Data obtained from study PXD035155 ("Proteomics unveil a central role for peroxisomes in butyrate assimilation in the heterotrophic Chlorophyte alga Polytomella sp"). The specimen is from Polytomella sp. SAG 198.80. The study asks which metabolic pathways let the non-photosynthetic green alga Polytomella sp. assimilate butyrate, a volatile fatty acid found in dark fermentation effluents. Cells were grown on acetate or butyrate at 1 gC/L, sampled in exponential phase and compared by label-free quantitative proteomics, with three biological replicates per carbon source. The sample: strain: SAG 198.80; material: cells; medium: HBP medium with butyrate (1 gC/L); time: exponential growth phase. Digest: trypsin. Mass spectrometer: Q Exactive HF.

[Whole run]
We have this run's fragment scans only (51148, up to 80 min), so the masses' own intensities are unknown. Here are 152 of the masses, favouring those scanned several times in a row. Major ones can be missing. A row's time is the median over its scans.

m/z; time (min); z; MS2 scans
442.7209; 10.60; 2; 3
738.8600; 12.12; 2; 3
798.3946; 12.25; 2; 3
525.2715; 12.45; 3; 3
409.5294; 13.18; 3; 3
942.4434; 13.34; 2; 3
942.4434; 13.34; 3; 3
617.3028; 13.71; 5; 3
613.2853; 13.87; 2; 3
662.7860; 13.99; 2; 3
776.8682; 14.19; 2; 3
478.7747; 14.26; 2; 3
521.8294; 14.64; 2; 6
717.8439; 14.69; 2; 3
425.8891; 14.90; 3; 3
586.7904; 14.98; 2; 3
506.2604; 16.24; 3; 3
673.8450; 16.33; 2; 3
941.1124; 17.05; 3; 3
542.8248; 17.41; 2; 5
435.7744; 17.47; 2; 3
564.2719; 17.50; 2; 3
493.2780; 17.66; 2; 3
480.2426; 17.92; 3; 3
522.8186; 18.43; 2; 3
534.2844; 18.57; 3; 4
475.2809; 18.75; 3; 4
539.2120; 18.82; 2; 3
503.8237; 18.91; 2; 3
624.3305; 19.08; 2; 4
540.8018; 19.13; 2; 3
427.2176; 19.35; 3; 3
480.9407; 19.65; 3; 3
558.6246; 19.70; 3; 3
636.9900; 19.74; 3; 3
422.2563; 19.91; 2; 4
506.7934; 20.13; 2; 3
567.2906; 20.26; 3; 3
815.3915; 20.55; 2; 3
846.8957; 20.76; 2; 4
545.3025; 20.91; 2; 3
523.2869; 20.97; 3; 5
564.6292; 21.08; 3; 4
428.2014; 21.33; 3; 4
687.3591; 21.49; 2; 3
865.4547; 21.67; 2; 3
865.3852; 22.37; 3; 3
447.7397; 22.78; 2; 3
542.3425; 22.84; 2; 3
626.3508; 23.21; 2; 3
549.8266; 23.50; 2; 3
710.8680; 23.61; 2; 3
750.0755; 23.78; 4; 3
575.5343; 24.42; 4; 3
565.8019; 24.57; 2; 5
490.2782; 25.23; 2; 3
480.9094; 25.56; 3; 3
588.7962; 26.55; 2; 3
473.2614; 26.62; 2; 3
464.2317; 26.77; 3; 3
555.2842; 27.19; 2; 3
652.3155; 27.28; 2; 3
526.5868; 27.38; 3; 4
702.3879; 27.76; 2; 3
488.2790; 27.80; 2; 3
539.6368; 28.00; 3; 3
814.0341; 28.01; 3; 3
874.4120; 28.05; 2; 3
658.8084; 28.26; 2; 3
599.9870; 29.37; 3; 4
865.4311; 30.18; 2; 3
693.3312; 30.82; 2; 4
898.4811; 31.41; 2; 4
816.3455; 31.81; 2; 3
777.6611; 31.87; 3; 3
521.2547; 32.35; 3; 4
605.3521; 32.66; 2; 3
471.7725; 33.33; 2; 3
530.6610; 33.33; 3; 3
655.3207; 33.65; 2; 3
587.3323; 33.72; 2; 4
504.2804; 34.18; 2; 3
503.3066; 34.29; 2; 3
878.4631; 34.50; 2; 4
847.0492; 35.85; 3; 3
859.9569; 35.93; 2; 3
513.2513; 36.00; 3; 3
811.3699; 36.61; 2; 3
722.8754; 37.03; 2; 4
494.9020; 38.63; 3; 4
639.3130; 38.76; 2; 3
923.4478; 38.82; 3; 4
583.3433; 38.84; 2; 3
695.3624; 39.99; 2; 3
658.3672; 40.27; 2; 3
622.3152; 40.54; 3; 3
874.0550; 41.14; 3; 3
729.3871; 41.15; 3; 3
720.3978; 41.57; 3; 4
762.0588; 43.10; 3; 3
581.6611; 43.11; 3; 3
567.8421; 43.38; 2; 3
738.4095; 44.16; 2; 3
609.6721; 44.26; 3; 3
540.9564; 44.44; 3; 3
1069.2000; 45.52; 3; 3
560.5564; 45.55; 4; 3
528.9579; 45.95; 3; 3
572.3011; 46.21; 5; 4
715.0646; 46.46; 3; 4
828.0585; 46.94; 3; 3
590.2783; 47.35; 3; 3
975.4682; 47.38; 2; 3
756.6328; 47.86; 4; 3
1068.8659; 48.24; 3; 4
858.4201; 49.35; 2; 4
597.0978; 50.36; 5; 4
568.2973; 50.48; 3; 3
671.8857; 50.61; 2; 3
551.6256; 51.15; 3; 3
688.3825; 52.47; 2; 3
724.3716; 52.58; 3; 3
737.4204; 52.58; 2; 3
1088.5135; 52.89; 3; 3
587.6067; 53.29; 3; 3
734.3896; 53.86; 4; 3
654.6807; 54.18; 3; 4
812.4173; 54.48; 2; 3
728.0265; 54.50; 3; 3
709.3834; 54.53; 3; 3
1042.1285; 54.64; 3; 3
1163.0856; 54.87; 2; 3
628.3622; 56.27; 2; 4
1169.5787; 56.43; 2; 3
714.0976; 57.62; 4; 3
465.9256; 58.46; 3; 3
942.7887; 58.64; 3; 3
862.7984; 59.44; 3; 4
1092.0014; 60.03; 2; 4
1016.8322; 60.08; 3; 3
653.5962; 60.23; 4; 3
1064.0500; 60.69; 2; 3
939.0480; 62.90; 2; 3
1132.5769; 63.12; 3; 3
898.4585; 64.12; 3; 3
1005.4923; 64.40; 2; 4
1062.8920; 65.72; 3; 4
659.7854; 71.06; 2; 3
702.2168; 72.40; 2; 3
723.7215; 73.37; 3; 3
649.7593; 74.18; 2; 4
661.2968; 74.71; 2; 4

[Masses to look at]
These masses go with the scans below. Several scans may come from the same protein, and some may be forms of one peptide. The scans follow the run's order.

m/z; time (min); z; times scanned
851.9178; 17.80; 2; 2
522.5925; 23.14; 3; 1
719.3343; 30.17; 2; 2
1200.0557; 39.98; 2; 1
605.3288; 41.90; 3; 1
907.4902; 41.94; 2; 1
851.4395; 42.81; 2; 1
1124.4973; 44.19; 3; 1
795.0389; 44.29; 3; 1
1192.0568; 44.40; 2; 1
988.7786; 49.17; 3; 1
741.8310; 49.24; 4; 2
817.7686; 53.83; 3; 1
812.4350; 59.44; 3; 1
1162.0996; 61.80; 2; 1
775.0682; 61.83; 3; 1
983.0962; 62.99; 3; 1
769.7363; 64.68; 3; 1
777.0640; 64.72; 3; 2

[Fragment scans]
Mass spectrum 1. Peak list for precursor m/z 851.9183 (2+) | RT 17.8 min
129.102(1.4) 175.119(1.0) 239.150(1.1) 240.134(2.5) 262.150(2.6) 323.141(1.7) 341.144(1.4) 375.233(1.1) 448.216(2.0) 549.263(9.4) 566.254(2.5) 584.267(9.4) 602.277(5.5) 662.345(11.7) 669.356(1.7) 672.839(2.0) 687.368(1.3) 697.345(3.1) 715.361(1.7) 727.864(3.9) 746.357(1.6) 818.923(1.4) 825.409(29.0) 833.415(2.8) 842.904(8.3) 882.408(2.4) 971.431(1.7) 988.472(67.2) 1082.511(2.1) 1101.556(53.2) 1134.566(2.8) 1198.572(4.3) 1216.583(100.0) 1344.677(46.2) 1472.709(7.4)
Peptide matches: {"ETQKDIYYITGESR": "very high, 99%"}
Source protein: Histidine kinase/HSP90-like ATPase domain-containing protein (PPAR00522_LOCUS4329, A0A7S0YC02, Polytomella parva)
Interpreted peaks:
y1: 175.119
y2: 262.150
b3-H2O: 341.144
y4: 448.216
y5: 549.263
b5-H2O: 584.267
b5: 602.277
y6: 662.345
y11²⁺: 672.839
a6: 687.368
b6-H2O: 697.345
b6: 715.361
y12-H2O²⁺: 727.864
y7: 825.409
precursor-H2O²⁺: 842.904
y8: 988.472
y9: 1101.556
y10-H2O: 1198.572
y10: 1216.583
y11: 1344.677

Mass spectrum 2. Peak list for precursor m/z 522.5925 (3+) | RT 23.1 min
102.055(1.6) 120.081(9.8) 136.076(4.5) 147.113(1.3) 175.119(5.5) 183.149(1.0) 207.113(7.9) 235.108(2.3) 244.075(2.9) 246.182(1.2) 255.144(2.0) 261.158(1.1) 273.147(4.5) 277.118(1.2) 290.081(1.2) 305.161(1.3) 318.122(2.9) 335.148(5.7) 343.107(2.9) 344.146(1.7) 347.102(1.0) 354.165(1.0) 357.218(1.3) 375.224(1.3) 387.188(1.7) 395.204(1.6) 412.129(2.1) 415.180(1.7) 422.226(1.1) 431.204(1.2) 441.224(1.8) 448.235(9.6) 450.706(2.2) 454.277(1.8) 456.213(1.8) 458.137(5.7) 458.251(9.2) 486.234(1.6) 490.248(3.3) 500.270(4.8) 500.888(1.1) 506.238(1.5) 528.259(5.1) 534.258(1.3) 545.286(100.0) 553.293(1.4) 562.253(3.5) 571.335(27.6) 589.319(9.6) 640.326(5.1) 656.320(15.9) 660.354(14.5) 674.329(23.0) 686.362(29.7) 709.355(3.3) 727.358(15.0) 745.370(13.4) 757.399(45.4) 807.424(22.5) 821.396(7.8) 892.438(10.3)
Peptide matches: {"KEELASSFEPLC[Carbamidomethyl]R": "very high, 99%"}
Source protein: Histidine kinase/HSP90-like ATPase domain-containing protein (PPAR00522_LOCUS4329, A0A7S0YC02, Polytomella parva)
Interpreted peaks:
imm E: 102.055
imm F: 120.081
y1: 175.119
SF-CO internal: 207.113
SF internal: 235.108
y4²⁺: 273.147
FE internal: 277.118
y2-NH3: 318.122
y2: 335.148
b3: 387.188
y3-NH3: 431.204
y3: 448.235
b4: 500.270
y4-NH3: 528.259
y4: 545.286
b5-H2O: 553.293
b6-H2O: 640.326
y5-H2O: 656.320
y5: 674.329
b7-H2O: 727.358
b7: 745.370
y6: 821.396
b8: 892.438

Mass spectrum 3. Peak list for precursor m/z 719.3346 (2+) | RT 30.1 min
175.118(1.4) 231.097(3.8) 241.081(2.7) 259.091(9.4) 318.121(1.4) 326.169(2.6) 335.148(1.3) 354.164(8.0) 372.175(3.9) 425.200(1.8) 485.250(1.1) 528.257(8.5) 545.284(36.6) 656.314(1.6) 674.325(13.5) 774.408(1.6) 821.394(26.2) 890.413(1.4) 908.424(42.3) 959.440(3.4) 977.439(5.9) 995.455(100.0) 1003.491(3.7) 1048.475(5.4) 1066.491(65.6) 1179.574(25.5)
Compared with scan 2, this peptide measures about 128.10 Da lighter. Recurring here: scan 2's y1, y2, y4, y5 and y6. Moved by the same mass: scan 2's b3 to 259.091 (b2 here), b4 to 372.175 (b3 here).
Peptide matches: {"EELASSFEPLC[Carbamidomethyl]R": "very high, 99%"}
Source protein: Histidine kinase/HSP90-like ATPase domain-containing protein (PPAR00522_LOCUS4329, A0A7S0YC02, Polytomella parva)
Interpreted peaks:
y1: 175.118
a2: 231.097
b2-H2O: 241.081
b2: 259.091
y2-NH3: 318.121
y2: 335.148
b3-H2O: 354.164
b3: 372.175
b4-H2O: 425.200
y4-NH3: 528.257
y4: 545.284
y5-H2O: 656.314
y5: 674.325
y6: 821.394
y7-H2O: 890.413
y7: 908.424
y8-H2O: 977.439
y8: 995.455
y9-H2O: 1048.475
y9: 1066.491
y10: 1179.574

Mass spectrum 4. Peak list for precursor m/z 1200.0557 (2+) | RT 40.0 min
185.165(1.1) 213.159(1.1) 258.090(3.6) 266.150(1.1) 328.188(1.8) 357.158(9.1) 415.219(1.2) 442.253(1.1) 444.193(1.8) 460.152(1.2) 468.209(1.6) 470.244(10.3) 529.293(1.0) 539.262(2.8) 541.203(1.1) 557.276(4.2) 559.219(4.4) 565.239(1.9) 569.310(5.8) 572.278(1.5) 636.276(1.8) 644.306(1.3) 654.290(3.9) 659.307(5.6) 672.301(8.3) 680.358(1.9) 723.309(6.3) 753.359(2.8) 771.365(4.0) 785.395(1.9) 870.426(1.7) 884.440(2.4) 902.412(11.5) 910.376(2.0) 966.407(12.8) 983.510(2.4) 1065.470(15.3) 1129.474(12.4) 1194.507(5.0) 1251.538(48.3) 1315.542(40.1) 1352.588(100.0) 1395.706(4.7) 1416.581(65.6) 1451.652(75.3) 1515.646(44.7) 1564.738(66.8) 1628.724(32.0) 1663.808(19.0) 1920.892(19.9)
Peptide matches: {"IVDSPC[Carbamidomethyl]VLVTGEYGWSANM[Oxidation]ER": "very high, 99%"}
Source protein: Histidine kinase/HSP90-like ATPase domain-containing protein (PPAR00522_LOCUS4329, A0A7S0YC02, Polytomella parva)
Interpreted peaks:
a2: 185.165
b2: 213.159
b3: 328.188
PC[Carbamidomethyl]V internal: 357.158
b4: 415.219
SPC[Carbamidomethyl]V internal: 444.193
DSPC[Carbamidomethyl] internal: 460.152
PC[Carbamidomethyl]VL internal: 470.244
y4: 565.239
PC[Carbamidomethyl]VLV internal: 569.310
y5-CH4SO: 572.278
y5: 636.276
a6: 644.306
b6-H2O: 654.290
y6-CH4SO: 659.307
b6: 672.301
y6: 723.309
b7-H2O: 753.359
b7: 771.365
b8: 884.440
y8-CH4SO: 902.412
y8: 966.407
b9: 983.510
y9-CH4SO: 1065.470
y9: 1129.474
y10-CH4SO: 1194.507
y11-CH4SO: 1251.538
y11: 1315.542
y12-CH4SO: 1352.588
y12: 1416.581
y13-CH4SO: 1451.652
y13: 1515.646
y14-CH4SO: 1564.738
y14: 1628.724
y15-CH4SO: 1663.808
y17-CH4SO: 1920.892

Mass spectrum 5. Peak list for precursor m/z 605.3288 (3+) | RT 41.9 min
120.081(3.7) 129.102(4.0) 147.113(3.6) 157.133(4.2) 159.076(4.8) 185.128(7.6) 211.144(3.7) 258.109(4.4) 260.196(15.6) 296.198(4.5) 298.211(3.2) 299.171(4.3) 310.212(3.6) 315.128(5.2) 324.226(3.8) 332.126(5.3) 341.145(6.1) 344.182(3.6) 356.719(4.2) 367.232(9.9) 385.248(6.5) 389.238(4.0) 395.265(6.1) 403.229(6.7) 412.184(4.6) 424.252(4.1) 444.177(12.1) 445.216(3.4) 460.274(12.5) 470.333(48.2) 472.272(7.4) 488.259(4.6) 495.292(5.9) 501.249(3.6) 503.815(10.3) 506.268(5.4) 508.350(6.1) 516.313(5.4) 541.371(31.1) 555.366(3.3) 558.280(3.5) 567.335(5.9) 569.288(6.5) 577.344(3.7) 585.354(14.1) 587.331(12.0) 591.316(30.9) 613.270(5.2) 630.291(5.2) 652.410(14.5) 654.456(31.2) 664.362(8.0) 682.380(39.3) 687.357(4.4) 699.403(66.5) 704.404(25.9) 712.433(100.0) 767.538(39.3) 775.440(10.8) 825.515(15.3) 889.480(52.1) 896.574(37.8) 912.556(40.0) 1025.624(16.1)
Peptide matches: {"KTLEINPENAIMAELK": "very high, 99%"}
Source protein: Histidine kinase/HSP90-like ATPase domain-containing protein (PPAR00522_LOCUS4329, A0A7S0YC02, Polytomella parva)
Interpreted peaks:
y1-H2O: 129.102
y1: 147.113
y2: 260.196
NAI internal: 299.171
ENA internal: 315.128
MAE internal: 332.126
NPE internal: 341.145
TLE internal: 344.182
y3: 389.238
PENA internal: 412.184
y4: 460.274
b4: 472.272
y9-NH3²⁺: 501.249
b5: 585.354
y5: 591.316
b6-NH3: 682.380
b6: 699.403
y6: 704.404
y7: 775.440
y8: 889.480

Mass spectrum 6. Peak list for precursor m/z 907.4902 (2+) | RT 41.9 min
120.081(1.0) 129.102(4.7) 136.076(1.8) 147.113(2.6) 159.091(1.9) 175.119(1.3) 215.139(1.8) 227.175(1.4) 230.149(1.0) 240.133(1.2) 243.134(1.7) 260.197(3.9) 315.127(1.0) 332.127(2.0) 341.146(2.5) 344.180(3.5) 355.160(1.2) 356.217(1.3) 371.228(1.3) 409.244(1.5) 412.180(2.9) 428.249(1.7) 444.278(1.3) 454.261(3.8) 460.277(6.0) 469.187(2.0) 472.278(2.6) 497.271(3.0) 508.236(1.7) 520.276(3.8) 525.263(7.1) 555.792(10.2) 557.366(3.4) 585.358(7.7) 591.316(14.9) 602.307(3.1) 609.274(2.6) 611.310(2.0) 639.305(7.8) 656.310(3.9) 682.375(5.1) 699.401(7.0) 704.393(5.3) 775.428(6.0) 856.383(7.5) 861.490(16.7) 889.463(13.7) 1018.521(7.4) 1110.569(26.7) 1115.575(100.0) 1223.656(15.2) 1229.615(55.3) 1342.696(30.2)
The same neutral mass as scan 5, in a different charge state and at about the same time. The peaks in common include scan 5's b5, b6, y1, y2, y4, y5, y6 and y7.
Peptide matches: {"KTLEINPENAIMAELK": "very high, 99%"}
Source protein: Histidine kinase/HSP90-like ATPase domain-containing protein (PPAR00522_LOCUS4329, A0A7S0YC02, Polytomella parva)
Interpreted peaks:
y1-H2O: 129.102
y1: 147.113
TL internal: 215.139
b2: 230.149
LE internal: 243.134
y2: 260.197
ENA internal: 315.127
MAE internal: 332.127
NPE internal: 341.146
TLE internal: 344.180
LEI internal: 356.217
y3-H2O: 371.228
PENA internal: 412.180
a4: 444.278
b4-H2O: 454.261
y4: 460.277
b4: 472.278
b9²⁺: 520.276
PENAI internal: 525.263
b10²⁺: 555.792
a5: 557.366
b5: 585.358
y5: 591.316
PENAIM internal: 656.310
b6-NH3: 682.375
b6: 699.401
y6: 704.393
y7: 775.428
y9: 1018.521
b10: 1110.569
y10: 1115.575
b11: 1223.656
y11: 1229.615
y12: 1342.696

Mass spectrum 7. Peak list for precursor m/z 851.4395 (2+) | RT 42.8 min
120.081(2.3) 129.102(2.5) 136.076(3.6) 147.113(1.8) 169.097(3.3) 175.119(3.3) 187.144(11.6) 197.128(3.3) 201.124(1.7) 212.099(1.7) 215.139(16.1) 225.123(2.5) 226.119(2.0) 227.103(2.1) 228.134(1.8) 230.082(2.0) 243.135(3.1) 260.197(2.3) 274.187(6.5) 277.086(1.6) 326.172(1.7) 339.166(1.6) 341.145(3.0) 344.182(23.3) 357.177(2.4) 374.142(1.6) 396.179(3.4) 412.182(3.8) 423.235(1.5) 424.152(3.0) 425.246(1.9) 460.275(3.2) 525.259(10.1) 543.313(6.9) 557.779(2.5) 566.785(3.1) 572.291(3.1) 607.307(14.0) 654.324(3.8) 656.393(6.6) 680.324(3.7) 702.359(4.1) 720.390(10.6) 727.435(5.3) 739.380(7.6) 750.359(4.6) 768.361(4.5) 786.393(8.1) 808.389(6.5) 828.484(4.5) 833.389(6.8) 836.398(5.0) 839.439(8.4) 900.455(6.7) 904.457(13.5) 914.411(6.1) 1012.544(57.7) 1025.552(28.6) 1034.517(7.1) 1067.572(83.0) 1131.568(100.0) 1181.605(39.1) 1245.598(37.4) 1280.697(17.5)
Relative to scan 5, the neutral mass is about 112.10 Da lighter. The peaks in common include scan 5's y1, y2 and y4.
Peptide matches: {"TLEINPENAIM[Oxidation]AELK": "very high, 99%"}
Source protein: Histidine kinase/HSP90-like ATPase domain-containing protein (PPAR00522_LOCUS4329, A0A7S0YC02, Polytomella parva)
Interpreted peaks:
y1-H2O: 129.102
y1: 147.113
a2: 187.144
b2-H2O: 197.128
b2: 215.139
y2: 260.197
b3-H2O: 326.172
EIN-H2O internal: 339.166
NPE internal: 341.145
b3: 344.182
EIN internal: 357.177
PENA internal: 412.182
y4: 460.275
y5-CH4SO: 543.313
y10-NH3²⁺: 557.779
y5: 607.307
y6-CH4SO: 656.393
y6: 720.390
y7-CH4SO: 727.435
y9: 1034.517
y10-CH4SO: 1067.572
y10: 1131.568
y11: 1245.598

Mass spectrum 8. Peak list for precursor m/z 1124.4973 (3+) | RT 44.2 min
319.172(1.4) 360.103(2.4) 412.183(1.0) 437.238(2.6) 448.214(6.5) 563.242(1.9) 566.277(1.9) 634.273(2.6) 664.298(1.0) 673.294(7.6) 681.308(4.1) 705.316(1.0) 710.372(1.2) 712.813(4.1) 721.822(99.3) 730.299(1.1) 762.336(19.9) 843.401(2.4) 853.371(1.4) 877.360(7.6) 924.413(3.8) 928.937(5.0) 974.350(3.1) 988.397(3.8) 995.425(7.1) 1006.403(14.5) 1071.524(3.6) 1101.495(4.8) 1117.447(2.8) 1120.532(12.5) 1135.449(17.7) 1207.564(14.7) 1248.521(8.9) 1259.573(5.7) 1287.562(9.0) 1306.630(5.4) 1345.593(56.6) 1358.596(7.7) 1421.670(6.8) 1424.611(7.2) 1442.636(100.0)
Peptide matches: {"LGLSIDEDEEGEAVDEDLPPLEEDGAADEGSR": "very high, 99%"}
Source protein: Histidine kinase/HSP90-like ATPase domain-containing protein (PPAR00522_LOCUS4329, A0A7S0YC02, Polytomella parva)
Interpreted peaks:
y3: 319.172
DED internal: 360.103
PPLE internal: 437.238
y4: 448.214
y5: 563.242
PPLEE internal: 566.277
y6: 634.273
y13-H2O²⁺: 664.298
y13²⁺: 673.294
PPLEED internal: 681.308
y7: 705.316
b7-H2O: 710.372
y14-H2O²⁺: 712.813
y14²⁺: 721.822
y8: 762.336
b8: 843.401
y9: 877.360
y10-H2O: 988.397
y10: 1006.403
b10: 1101.495
y11-H2O: 1117.447
y11: 1135.449
y12: 1248.521
b12: 1287.562
y13: 1345.593
b13: 1358.596
y14-H2O: 1424.611
y14: 1442.636

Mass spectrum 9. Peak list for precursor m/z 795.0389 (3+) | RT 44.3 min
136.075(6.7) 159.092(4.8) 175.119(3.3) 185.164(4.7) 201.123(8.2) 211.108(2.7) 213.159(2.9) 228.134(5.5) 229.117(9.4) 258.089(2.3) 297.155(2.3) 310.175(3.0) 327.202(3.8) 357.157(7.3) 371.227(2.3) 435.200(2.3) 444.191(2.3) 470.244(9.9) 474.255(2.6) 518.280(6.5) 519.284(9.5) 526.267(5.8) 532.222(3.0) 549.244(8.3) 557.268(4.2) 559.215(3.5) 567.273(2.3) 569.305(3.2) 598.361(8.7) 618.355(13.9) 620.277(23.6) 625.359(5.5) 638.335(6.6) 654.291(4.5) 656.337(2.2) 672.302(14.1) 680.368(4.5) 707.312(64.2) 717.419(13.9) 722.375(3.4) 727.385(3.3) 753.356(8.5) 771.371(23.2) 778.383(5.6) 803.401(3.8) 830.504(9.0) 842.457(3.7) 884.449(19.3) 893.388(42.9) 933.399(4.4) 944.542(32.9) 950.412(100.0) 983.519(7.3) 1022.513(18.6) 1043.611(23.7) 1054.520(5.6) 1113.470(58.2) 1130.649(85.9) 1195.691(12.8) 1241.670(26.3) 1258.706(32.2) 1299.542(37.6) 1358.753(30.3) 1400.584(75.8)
Relative to scan 4, the neutral mass is about 16.00 Da lighter. Shared peaks include that scan's b2, b6, b7, b8 and b9. Moved by the same mass: scan 4's y4 to 549.244, y5 to 620.277, y6 to 707.312, y8 to 950.412, y9 to 1113.470.
Peptide matches: {"IVDSPC[Carbamidomethyl]VLVTGEYGWSANMER": "very high, 99%"}
Source protein: Histidine kinase/HSP90-like ATPase domain-containing protein (PPAR00522_LOCUS4329, A0A7S0YC02, Polytomella parva)
Interpreted peaks:
imm Y: 136.075
imm W: 159.092
y1: 175.119
a2: 185.164
VT internal: 201.123
b2: 213.159
PC[Carbamidomethyl] internal: 258.089
b3-H2O: 310.175
PC[Carbamidomethyl]V internal: 357.157
LVTG internal: 371.227
y3: 435.200
SPC[Carbamidomethyl]V internal: 444.191
PC[Carbamidomethyl]VL internal: 470.244
y4-NH3: 532.222
y4: 549.244
y5: 620.277
b6-H2O: 654.291
b6: 672.302
y6: 707.312
b7-H2O: 753.356
b7: 771.371
b8: 884.449
y7: 893.388
y8-NH3: 933.399
y8: 950.412
b9: 983.519
y9: 1113.470
y11: 1299.542
y12: 1400.584

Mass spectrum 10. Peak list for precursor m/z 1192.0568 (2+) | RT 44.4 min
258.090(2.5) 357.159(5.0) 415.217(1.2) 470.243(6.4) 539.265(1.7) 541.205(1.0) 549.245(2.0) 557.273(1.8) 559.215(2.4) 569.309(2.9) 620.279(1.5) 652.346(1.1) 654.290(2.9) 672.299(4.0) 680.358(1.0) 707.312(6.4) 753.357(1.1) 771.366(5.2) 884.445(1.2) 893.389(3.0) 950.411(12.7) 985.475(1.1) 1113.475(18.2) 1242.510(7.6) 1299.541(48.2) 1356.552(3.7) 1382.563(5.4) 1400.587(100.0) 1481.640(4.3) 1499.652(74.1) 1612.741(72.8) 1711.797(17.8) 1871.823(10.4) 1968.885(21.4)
Same neutral mass as scan 9, at another charge and at about the same time. Shared peaks include that scan's y4, y5, y6, y7, y8, y9, y11 and y12.
Peptide matches: {"IVDSPC[Carbamidomethyl]VLVTGEYGWSANMER": "very high, 99%"}
Source protein: Histidine kinase/HSP90-like ATPase domain-containing protein (PPAR00522_LOCUS4329, A0A7S0YC02, Polytomella parva)
Interpreted peaks:
PC[Carbamidomethyl] internal: 258.090
PC[Carbamidomethyl]V internal: 357.159
b4: 415.217
PC[Carbamidomethyl]VL internal: 470.243
y4: 549.245
PC[Carbamidomethyl]VLV internal: 569.309
y5: 620.279
b6-H2O: 654.290
b6: 672.299
y6: 707.312
b7-H2O: 753.357
b7: 771.366
b8: 884.445
y7: 893.389
y8: 950.411
y9: 1113.475
y10: 1242.510
y11: 1299.541
y12-H2O: 1382.563
y12: 1400.587
y13-H2O: 1481.640
y13: 1499.652
y14: 1612.741
y15: 1711.797
y16: 1871.823
y17: 1968.885

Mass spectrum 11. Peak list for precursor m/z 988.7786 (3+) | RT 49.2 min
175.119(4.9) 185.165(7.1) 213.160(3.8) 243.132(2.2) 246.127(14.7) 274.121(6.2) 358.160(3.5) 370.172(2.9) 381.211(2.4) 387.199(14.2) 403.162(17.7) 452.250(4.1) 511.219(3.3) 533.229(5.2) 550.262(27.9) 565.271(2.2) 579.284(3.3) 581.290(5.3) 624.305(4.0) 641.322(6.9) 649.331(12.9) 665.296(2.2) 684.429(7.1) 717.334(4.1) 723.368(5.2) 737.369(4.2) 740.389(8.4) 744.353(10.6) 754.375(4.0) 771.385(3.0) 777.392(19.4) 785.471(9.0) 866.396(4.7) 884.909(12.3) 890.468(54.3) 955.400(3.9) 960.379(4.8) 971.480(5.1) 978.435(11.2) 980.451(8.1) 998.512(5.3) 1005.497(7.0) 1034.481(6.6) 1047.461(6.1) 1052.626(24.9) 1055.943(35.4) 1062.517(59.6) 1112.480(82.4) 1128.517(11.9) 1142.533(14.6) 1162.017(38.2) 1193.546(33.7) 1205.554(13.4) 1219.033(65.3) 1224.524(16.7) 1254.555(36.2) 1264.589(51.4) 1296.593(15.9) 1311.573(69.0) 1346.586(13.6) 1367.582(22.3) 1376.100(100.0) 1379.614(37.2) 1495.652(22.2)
Peptide matches: {"C[Carbamidomethyl]LEMFSEIADNKDDYNKFYEAFSK": "high, 90%"}
Source protein: Histidine kinase/HSP90-like ATPase domain-containing protein (PPAR00522_LOCUS4329, A0A7S0YC02, Polytomella parva)
Interpreted peaks:
a2: 246.127
b2: 274.121
y3: 381.211
b3: 403.162
y4: 452.250
y5: 581.290
y6: 744.353
y14²⁺: 884.909
y17²⁺: 1034.481

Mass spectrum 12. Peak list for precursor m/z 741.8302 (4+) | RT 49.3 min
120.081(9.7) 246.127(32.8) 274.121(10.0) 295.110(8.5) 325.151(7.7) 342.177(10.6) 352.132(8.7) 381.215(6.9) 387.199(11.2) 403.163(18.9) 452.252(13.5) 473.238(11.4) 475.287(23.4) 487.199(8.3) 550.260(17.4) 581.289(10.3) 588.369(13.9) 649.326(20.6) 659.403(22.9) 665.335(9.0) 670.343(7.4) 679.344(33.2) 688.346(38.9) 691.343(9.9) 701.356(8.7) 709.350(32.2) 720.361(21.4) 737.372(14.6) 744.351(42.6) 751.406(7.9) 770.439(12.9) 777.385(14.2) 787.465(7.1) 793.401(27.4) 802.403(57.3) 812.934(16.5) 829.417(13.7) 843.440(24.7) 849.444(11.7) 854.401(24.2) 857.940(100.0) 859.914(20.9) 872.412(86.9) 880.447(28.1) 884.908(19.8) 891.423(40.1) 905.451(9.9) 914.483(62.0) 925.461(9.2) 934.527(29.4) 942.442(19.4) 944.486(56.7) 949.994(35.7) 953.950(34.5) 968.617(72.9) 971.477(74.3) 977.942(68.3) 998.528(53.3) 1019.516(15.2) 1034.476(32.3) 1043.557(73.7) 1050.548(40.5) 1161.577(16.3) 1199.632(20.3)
The same neutral mass as scan 11, at another charge and at about the same time. Recurring here: scan 11's b2, b3, y3, y4, y5, y6, y14²⁺ and y17²⁺.
Peptide matches: {"C[Carbamidomethyl]LEMFSEIADNKDDYNKFYEAFSK": "very high, 99%"}
Source protein: Histidine kinase/HSP90-like ATPase domain-containing protein (PPAR00522_LOCUS4329, A0A7S0YC02, Polytomella parva)
Interpreted peaks:
imm F: 120.081
a2: 246.127
b2: 274.121
y3: 381.215
b3: 403.163
y4: 452.252
y5: 581.289
y6: 744.351
y14²⁺: 884.908
y7: 891.423
y16²⁺: 977.942
y8: 1019.516
y17²⁺: 1034.476

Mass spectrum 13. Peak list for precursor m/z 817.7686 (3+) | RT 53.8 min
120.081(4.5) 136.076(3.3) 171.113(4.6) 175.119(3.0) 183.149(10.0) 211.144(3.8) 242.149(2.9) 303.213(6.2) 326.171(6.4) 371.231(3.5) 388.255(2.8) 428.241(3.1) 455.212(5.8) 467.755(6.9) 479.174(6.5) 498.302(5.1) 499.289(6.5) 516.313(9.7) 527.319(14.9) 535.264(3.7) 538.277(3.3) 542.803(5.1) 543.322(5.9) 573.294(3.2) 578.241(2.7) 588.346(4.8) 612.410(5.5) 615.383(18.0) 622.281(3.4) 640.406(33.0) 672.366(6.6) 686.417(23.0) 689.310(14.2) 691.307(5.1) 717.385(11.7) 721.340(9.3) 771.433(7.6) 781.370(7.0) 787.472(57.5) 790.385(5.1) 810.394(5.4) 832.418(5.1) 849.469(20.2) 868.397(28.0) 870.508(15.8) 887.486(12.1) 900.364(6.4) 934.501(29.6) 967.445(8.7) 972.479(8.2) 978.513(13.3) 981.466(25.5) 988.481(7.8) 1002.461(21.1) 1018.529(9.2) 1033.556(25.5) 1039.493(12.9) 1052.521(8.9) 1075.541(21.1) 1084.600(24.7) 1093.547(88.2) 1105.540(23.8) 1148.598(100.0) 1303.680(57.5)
Peptide matches: {"KGLEVLFM[Oxidation]VDPIDEYAVQQLK": "very high, 99%"}
Source protein: Histidine kinase/HSP90-like ATPase domain-containing protein (PPAR00522_LOCUS4329, A0A7S0YC02, Polytomella parva)
Interpreted peaks:
imm F: 120.081
imm Y: 136.076
GL internal: 171.113
PI-CO internal: 183.149
PI internal: 211.144
QL internal: 242.149
DPI internal: 326.171
y3-NH3: 371.231
y3: 388.255
PIDE internal: 455.212
b8²⁺: 467.755
DEYA internal: 479.174
y4-H2O: 498.302
y4-NH3: 499.289
y4: 516.313
b5: 527.319
y9-H2O²⁺: 538.277
a6: 612.410
y5: 615.383
b6: 640.406
y6: 686.417
PIDEYA internal: 689.310
b7: 787.472
y7: 849.469
b8-CH4SO: 870.508
b8: 934.501
y8: 978.513
b9: 1033.556
y9-H2O: 1075.541
b10-CH4SO: 1084.600
y9: 1093.547
b10: 1148.598
y11: 1303.680

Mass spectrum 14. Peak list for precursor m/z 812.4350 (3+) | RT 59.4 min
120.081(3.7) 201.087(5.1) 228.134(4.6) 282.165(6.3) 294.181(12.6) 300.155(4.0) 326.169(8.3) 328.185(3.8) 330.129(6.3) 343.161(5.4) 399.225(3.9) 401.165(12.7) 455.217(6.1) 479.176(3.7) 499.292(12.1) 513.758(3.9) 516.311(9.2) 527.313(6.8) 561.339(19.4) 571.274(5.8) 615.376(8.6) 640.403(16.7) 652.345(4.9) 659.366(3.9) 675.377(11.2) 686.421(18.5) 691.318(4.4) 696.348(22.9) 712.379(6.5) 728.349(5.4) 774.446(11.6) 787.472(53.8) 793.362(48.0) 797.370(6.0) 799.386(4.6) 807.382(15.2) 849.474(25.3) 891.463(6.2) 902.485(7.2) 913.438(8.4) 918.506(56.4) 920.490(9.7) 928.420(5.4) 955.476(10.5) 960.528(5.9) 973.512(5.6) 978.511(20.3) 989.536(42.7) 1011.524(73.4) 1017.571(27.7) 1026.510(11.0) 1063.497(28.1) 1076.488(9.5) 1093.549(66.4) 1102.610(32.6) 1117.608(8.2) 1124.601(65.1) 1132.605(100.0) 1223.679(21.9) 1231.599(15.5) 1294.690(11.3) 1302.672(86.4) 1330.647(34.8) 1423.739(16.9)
Against scan 13, this peptide measures about 16.00 Da lighter. The peaks in common include that scan's b6, b7, y4, y5, y6, y7, y8 and y9. Moved by the same mass: that scan's b8 to 918.506, b9 to 1017.571, b10 to 1132.605.
Peptide matches: {"KGLEVLFMVDPIDEYAVQQLK": "very high, 99%"}
Source protein: Histidine kinase/HSP90-like ATPase domain-containing protein (PPAR00522_LOCUS4329, A0A7S0YC02, Polytomella parva)
Interpreted peaks:
imm F: 120.081
GLE internal: 300.155
DPI internal: 326.169
GLEV internal: 399.225
DEYA internal: 479.176
y4-NH3: 499.292
y4: 516.311
b5: 527.313
y5: 615.376
b6: 640.403
y11²⁺: 652.345
y6: 686.421
b7: 787.472
y7: 849.474
b8: 918.506
y8-H2O: 960.528
y8: 978.511
b9: 1017.571
y9: 1093.549
b10: 1132.605

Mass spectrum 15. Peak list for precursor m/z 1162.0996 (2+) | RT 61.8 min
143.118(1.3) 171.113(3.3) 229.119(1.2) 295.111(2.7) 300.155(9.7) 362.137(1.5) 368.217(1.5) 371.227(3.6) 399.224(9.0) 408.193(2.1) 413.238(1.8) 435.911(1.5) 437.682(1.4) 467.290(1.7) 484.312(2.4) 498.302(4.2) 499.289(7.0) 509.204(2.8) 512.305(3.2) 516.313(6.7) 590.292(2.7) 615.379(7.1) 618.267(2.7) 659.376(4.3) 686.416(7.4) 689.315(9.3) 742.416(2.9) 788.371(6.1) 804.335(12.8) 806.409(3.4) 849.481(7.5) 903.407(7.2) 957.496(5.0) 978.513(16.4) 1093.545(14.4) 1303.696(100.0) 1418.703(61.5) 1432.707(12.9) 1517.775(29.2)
Relative to scan 13, the neutral mass is about 128.10 Da lighter. Shared peaks include that scan's y4, y5, y6, y7, y8, y9 and y11. Shifted by that mass: scan 13's b5 to 399.224 (b4 here), b6 to 512.305 (b5 here), b7 to 659.376 (b6 here), b8 to 806.409 (b7 here).
Peptide matches: {"GLEVLFM[Oxidation]VDPIDEYAVQQLK": "very high, 99%"}
Source protein: Histidine kinase/HSP90-like ATPase domain-containing protein (PPAR00522_LOCUS4329, A0A7S0YC02, Polytomella parva)
Interpreted peaks:
a2: 143.118
b2: 171.113
EV internal: 229.119
FM[Oxidation] internal: 295.111
b3: 300.155
M[Oxidation]VD internal: 362.137
y3-NH3: 371.227
b4: 399.224
LFM[Oxidation] internal: 408.193
a5: 484.312
y4-H2O: 498.302
y4-NH3: 499.289
FM[Oxidation]VD internal: 509.204
b5: 512.305
y4: 516.313
y5: 615.379
b6: 659.376
y6: 686.416
PIDEYA internal: 689.315
b7-CH4SO: 742.416
b7: 806.409
y7: 849.481
y8: 978.513
y9: 1093.545
y11: 1303.696
y12: 1418.703
y13: 1517.775

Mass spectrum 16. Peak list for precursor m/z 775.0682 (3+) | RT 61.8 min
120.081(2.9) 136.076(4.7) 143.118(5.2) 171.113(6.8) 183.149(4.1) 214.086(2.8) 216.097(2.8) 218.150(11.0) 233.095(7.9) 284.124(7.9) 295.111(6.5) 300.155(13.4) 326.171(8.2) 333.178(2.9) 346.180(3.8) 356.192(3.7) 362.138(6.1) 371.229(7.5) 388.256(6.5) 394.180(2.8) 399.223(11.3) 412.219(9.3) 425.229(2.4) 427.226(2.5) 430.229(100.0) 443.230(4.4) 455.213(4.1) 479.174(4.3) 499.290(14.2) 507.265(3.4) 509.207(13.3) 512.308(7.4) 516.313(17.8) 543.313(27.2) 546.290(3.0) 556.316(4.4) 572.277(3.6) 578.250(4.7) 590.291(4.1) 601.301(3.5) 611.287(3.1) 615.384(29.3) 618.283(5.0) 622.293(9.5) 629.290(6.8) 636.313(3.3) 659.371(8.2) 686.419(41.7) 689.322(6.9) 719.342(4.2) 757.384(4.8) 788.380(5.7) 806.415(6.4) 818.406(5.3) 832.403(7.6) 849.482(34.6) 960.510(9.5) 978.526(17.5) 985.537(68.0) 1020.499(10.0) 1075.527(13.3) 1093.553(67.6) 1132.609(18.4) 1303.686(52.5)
The same neutral mass as scan 15, at another charge and at about the same time. Recurring here: that scan's b7, y4, y5, y6, y7, y8, y9 and y11.
Peptide matches: {"GLEVLFM[Oxidation]VDPIDEYAVQQLK": "very high, 99%"}
Source protein: Histidine kinase/HSP90-like ATPase domain-containing protein (PPAR00522_LOCUS4329, A0A7S0YC02, Polytomella parva)
Interpreted peaks:
imm F: 120.081
imm Y: 136.076
a2: 143.118
b2: 171.113
FM[Oxidation] internal: 295.111
b3: 300.155
DPI internal: 326.171
VQQ internal: 356.192
M[Oxidation]VD internal: 362.138
y3-NH3: 371.229
y3: 388.256
FM[Oxidation]V internal: 394.180
b4: 399.223
AVQQ internal: 427.226
PIDE internal: 455.213
DEYA internal: 479.174
y4-NH3: 499.290
VLFM[Oxidation] internal: 507.265
FM[Oxidation]VD internal: 509.207
b5: 512.308
y4: 516.313
y5: 615.384
b6: 659.371
y6: 686.419
b7: 806.415
y7: 849.482
y8-H2O: 960.510
y8: 978.526
b9: 1020.499
y9: 1093.553
y11: 1303.686

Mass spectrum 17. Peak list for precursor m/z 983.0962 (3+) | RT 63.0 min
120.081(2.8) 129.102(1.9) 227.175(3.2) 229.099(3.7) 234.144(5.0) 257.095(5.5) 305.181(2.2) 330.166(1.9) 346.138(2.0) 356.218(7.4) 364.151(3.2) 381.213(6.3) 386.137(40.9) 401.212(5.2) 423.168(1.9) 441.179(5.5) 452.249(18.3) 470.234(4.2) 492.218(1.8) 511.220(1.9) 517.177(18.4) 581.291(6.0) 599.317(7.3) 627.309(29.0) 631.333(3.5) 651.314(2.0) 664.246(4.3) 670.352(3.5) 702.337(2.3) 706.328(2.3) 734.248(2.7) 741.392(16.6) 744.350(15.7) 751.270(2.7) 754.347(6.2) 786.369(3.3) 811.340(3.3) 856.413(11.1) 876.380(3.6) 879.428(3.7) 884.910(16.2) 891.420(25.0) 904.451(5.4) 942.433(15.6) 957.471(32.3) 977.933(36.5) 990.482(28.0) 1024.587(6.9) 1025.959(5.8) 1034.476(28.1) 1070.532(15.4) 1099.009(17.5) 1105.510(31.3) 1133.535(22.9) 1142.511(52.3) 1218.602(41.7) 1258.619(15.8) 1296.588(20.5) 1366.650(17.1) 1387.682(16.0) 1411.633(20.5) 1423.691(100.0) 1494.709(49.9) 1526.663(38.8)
Relative to scan 12, this peptide measures about 17.02 Da lighter. Recurring here: that scan's y3, y4, y5, y6, y7, y14²⁺, y16²⁺ and y17²⁺. Shifted by that mass: scan 12's b2 to 257.095, b3 to 386.137.
Peptide matches: {"C[Pyro-carbamidomethyl]LEMFSEIADNKDDYNKFYEAFSK": "moderate, 75%"}
Source protein: Histidine kinase/HSP90-like ATPase domain-containing protein (PPAR00522_LOCUS4329, A0A7S0YC02, Polytomella parva), if the peptide is right
Interpreted peaks:
imm F: 120.081
y1-H2O: 129.102
a2: 229.099
y2: 234.144
b2: 257.095
SEI internal: 330.166
FSE-H2O internal: 346.138
FSE internal: 364.151
y3: 381.213
b3: 386.137
y4: 452.249
FYEA internal: 511.220
b4: 517.177
y5: 581.291
b5: 664.246
y11²⁺: 706.328
y6: 744.350
b6: 751.270
y14²⁺: 884.910
y7: 891.420
y15²⁺: 942.433
y16²⁺: 977.933
y17-NH3²⁺: 1025.959
y17²⁺: 1034.476
y18²⁺: 1099.009
y19²⁺: 1142.511
y11: 1411.633
y12: 1526.663

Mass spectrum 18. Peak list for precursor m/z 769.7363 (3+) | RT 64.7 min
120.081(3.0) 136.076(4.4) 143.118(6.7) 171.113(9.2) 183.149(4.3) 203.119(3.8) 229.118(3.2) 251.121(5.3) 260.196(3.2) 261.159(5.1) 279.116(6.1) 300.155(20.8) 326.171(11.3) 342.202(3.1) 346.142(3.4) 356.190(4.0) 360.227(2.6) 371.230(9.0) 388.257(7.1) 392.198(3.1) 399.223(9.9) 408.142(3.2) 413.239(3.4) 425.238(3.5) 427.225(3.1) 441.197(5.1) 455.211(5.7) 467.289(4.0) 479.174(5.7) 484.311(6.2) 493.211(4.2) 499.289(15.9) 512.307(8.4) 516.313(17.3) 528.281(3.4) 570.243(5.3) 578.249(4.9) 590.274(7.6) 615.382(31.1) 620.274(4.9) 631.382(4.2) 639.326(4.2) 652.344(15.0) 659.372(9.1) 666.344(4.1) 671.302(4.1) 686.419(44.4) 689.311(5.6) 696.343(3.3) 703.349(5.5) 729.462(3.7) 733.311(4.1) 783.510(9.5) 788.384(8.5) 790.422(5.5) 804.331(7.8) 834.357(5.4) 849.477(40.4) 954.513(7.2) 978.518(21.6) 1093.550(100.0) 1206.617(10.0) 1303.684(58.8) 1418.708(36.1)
Against scan 16, the neutral mass is about 16.00 Da lighter. The peaks in common include that scan's y3, y4, y5, y6, y7, y8, y9 and y11. Moved by the same mass: scan 16's b7 to 790.422.
Peptide matches: {"GLEVLFMVDPIDEYAVQQLK": "very high, 99%"}
Source protein: Histidine kinase/HSP90-like ATPase domain-containing protein (PPAR00522_LOCUS4329, A0A7S0YC02, Polytomella parva)
Interpreted peaks:
imm F: 120.081
imm Y: 136.076
a2: 143.118
b2: 171.113
EV internal: 229.118
FM-CO internal: 251.121
y2: 260.196
LF internal: 261.159
FM internal: 279.116
b3: 300.155
DPI internal: 326.171
LEV internal: 342.202
MVD internal: 346.142
VQQ internal: 356.190
VLF internal: 360.227
y3-NH3: 371.230
y3: 388.257
LFM internal: 392.198
b4: 399.223
DEY internal: 408.142
y7²⁺: 425.238
DPID internal: 441.197
PIDE internal: 455.211
DEYA internal: 479.174
a5: 484.311
FMVD internal: 493.211
y4-NH3: 499.289
b5: 512.307
y4: 516.313
y5: 615.382
a6: 631.382
y11²⁺: 652.344
b6: 659.372
y6: 686.419
PIDEYA internal: 689.311
b7: 790.422
y7: 849.477
y8: 978.518
y9: 1093.550
y11: 1303.684
y12: 1418.708

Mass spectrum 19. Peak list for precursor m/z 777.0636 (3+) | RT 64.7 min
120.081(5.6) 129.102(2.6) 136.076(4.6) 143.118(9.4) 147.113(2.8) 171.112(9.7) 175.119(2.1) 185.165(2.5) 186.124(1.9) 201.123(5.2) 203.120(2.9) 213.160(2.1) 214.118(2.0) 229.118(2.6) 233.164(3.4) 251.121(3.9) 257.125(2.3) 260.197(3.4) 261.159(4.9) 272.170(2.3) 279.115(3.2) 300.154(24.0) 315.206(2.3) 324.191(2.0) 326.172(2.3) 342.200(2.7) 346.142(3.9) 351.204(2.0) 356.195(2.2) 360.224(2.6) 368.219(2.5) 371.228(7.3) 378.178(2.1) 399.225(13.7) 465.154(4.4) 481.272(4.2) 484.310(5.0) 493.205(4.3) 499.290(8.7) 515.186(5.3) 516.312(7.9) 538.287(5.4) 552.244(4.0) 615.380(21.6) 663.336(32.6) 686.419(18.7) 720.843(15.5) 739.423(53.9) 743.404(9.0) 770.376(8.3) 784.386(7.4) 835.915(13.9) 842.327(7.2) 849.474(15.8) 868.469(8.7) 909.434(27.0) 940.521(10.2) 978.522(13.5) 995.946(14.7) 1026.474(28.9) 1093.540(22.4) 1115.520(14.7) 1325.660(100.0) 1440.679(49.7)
Against scan 18, this peptide measures about 21.98 Da heavier. The peaks in common include that scan's b3, b4, y2, y4, y5, y6, y7 and y8. Moved by the same mass, divided by the ion's charge: that scan's y9 to 1115.520, y11 to 1325.660, y11²⁺ to 663.336, y12 to 1440.679.
Peptide matches: {"GLEVLFMVDPIDEYAVQQLK with a sodium ion in place of a proton (+21.982 Da) (unlocalised)": "high, 90%"}
Source protein: Histidine kinase/HSP90-like ATPase domain-containing protein (PPAR00522_LOCUS4329, A0A7S0YC02, Polytomella parva)
Interpreted peaks:
imm F: 120.081
y1-H2O: 129.102
imm Y: 136.076
a2: 143.118
y1: 147.113
b2: 171.112
VL-CO internal: 185.165
EV-CO internal: 201.123
VL internal: 213.160
EV internal: 229.118
LF-CO internal: 233.164
FM-CO internal: 251.121
QQ internal: 257.125
y2: 260.197
LF internal: 261.159
FM internal: 279.115
b3: 300.154
LEV-H2O internal: 324.191
DPI internal: 326.172
LEV internal: 342.200
MVD internal: 346.142
VLF internal: 360.224
y3-NH3: 371.228
b4: 399.225
y4-NH3: 499.290
y4: 516.312
y5: 615.380
y11²⁺: 663.336
y6: 686.419
y12²⁺: 720.843
y13²⁺: 770.376
y14²⁺: 835.915
y7: 849.474
y15²⁺: 909.434
y8: 978.522
y9: 1115.520
y11: 1325.660
y12: 1440.679

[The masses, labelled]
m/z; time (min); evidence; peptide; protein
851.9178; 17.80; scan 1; ETQKDIYYITGESR; Histidine kinase/HSP90-like ATPase domain-containing protein (A0A7S0YC02)
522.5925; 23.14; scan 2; KEELASSFEPLC[Carbamidomethyl]R; Histidine kinase/HSP90-like ATPase domain-containing protein (A0A7S0YC02)
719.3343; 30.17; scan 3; EELASSFEPLC[Carbamidomethyl]R; Histidine kinase/HSP90-like ATPase domain-containing protein (A0A7S0YC02)
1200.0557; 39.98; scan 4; IVDSPC[Carbamidomethyl]VLVTGEYGWSANM[Oxidation]ER; Histidine kinase/HSP90-like ATPase domain-containing protein (A0A7S0YC02)
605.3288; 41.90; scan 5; KTLEINPENAIMAELK; Histidine kinase/HSP90-like ATPase domain-containing protein (A0A7S0YC02)
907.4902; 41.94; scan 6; KTLEINPENAIMAELK; Histidine kinase/HSP90-like ATPase domain-containing protein (A0A7S0YC02)
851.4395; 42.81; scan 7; TLEINPENAIM[Oxidation]AELK; Histidine kinase/HSP90-like ATPase domain-containing protein (A0A7S0YC02)
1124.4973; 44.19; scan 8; LGLSIDEDEEGEAVDEDLPPLEEDGAADEGSR; Histidine kinase/HSP90-like ATPase domain-containing protein (A0A7S0YC02)
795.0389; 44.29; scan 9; IVDSPC[Carbamidomethyl]VLVTGEYGWSANMER; Histidine kinase/HSP90-like ATPase domain-containing protein (A0A7S0YC02)
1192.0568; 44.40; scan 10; IVDSPC[Carbamidomethyl]VLVTGEYGWSANMER; Histidine kinase/HSP90-like ATPase domain-containing protein (A0A7S0YC02)
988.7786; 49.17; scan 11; C[Carbamidomethyl]LEMFSEIADNKDDYNKFYEAFSK; Histidine kinase/HSP90-like ATPase domain-containing protein (A0A7S0YC02)
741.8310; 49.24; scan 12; C[Carbamidomethyl]LEMFSEIADNKDDYNKFYEAFSK; Histidine kinase/HSP90-like ATPase domain-containing protein (A0A7S0YC02)
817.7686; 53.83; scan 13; KGLEVLFM[Oxidation]VDPIDEYAVQQLK; Histidine kinase/HSP90-like ATPase domain-containing protein (A0A7S0YC02)
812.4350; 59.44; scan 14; KGLEVLFMVDPIDEYAVQQLK; Histidine kinase/HSP90-like ATPase domain-containing protein (A0A7S0YC02)
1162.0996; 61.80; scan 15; GLEVLFM[Oxidation]VDPIDEYAVQQLK; Histidine kinase/HSP90-like ATPase domain-containing protein (A0A7S0YC02)
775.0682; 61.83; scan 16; GLEVLFM[Oxidation]VDPIDEYAVQQLK; Histidine kinase/HSP90-like ATPase domain-containing protein (A0A7S0YC02)
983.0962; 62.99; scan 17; C[Pyro-carbamidomethyl]LEMFSEIADNKDDYNKFYEAFSK (uncertain); Histidine kinase/HSP90-like ATPase domain-containing protein (A0A7S0YC02), if the peptide is right
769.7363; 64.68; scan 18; GLEVLFMVDPIDEYAVQQLK; Histidine kinase/HSP90-like ATPase domain-containing protein (A0A7S0YC02)
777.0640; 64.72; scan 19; GLEVLFMVDPIDEYAVQQLK, carrying a sodium ion in place of a proton (+21.982 Da) at an undetermined site; Histidine kinase/HSP90-like ATPase domain-containing protein (A0A7S0YC02)

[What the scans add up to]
- Scans 1, 2, 3, 4, 5, 6, 7, 8, 9, 10, 11, 12, 13, 14, 15, 16, 18 and 19: 10 peptides of Histidine kinase/HSP90-like ATPase domain-containing protein (PPAR00522_LOCUS4329, A0A7S0YC02, Polytomella parva). These scans cover residues 389-412, 455-468, 483-503, 530-542, 561-581, 601-616 and 663-694 of its 699 residues. Scan 17 may belong here too.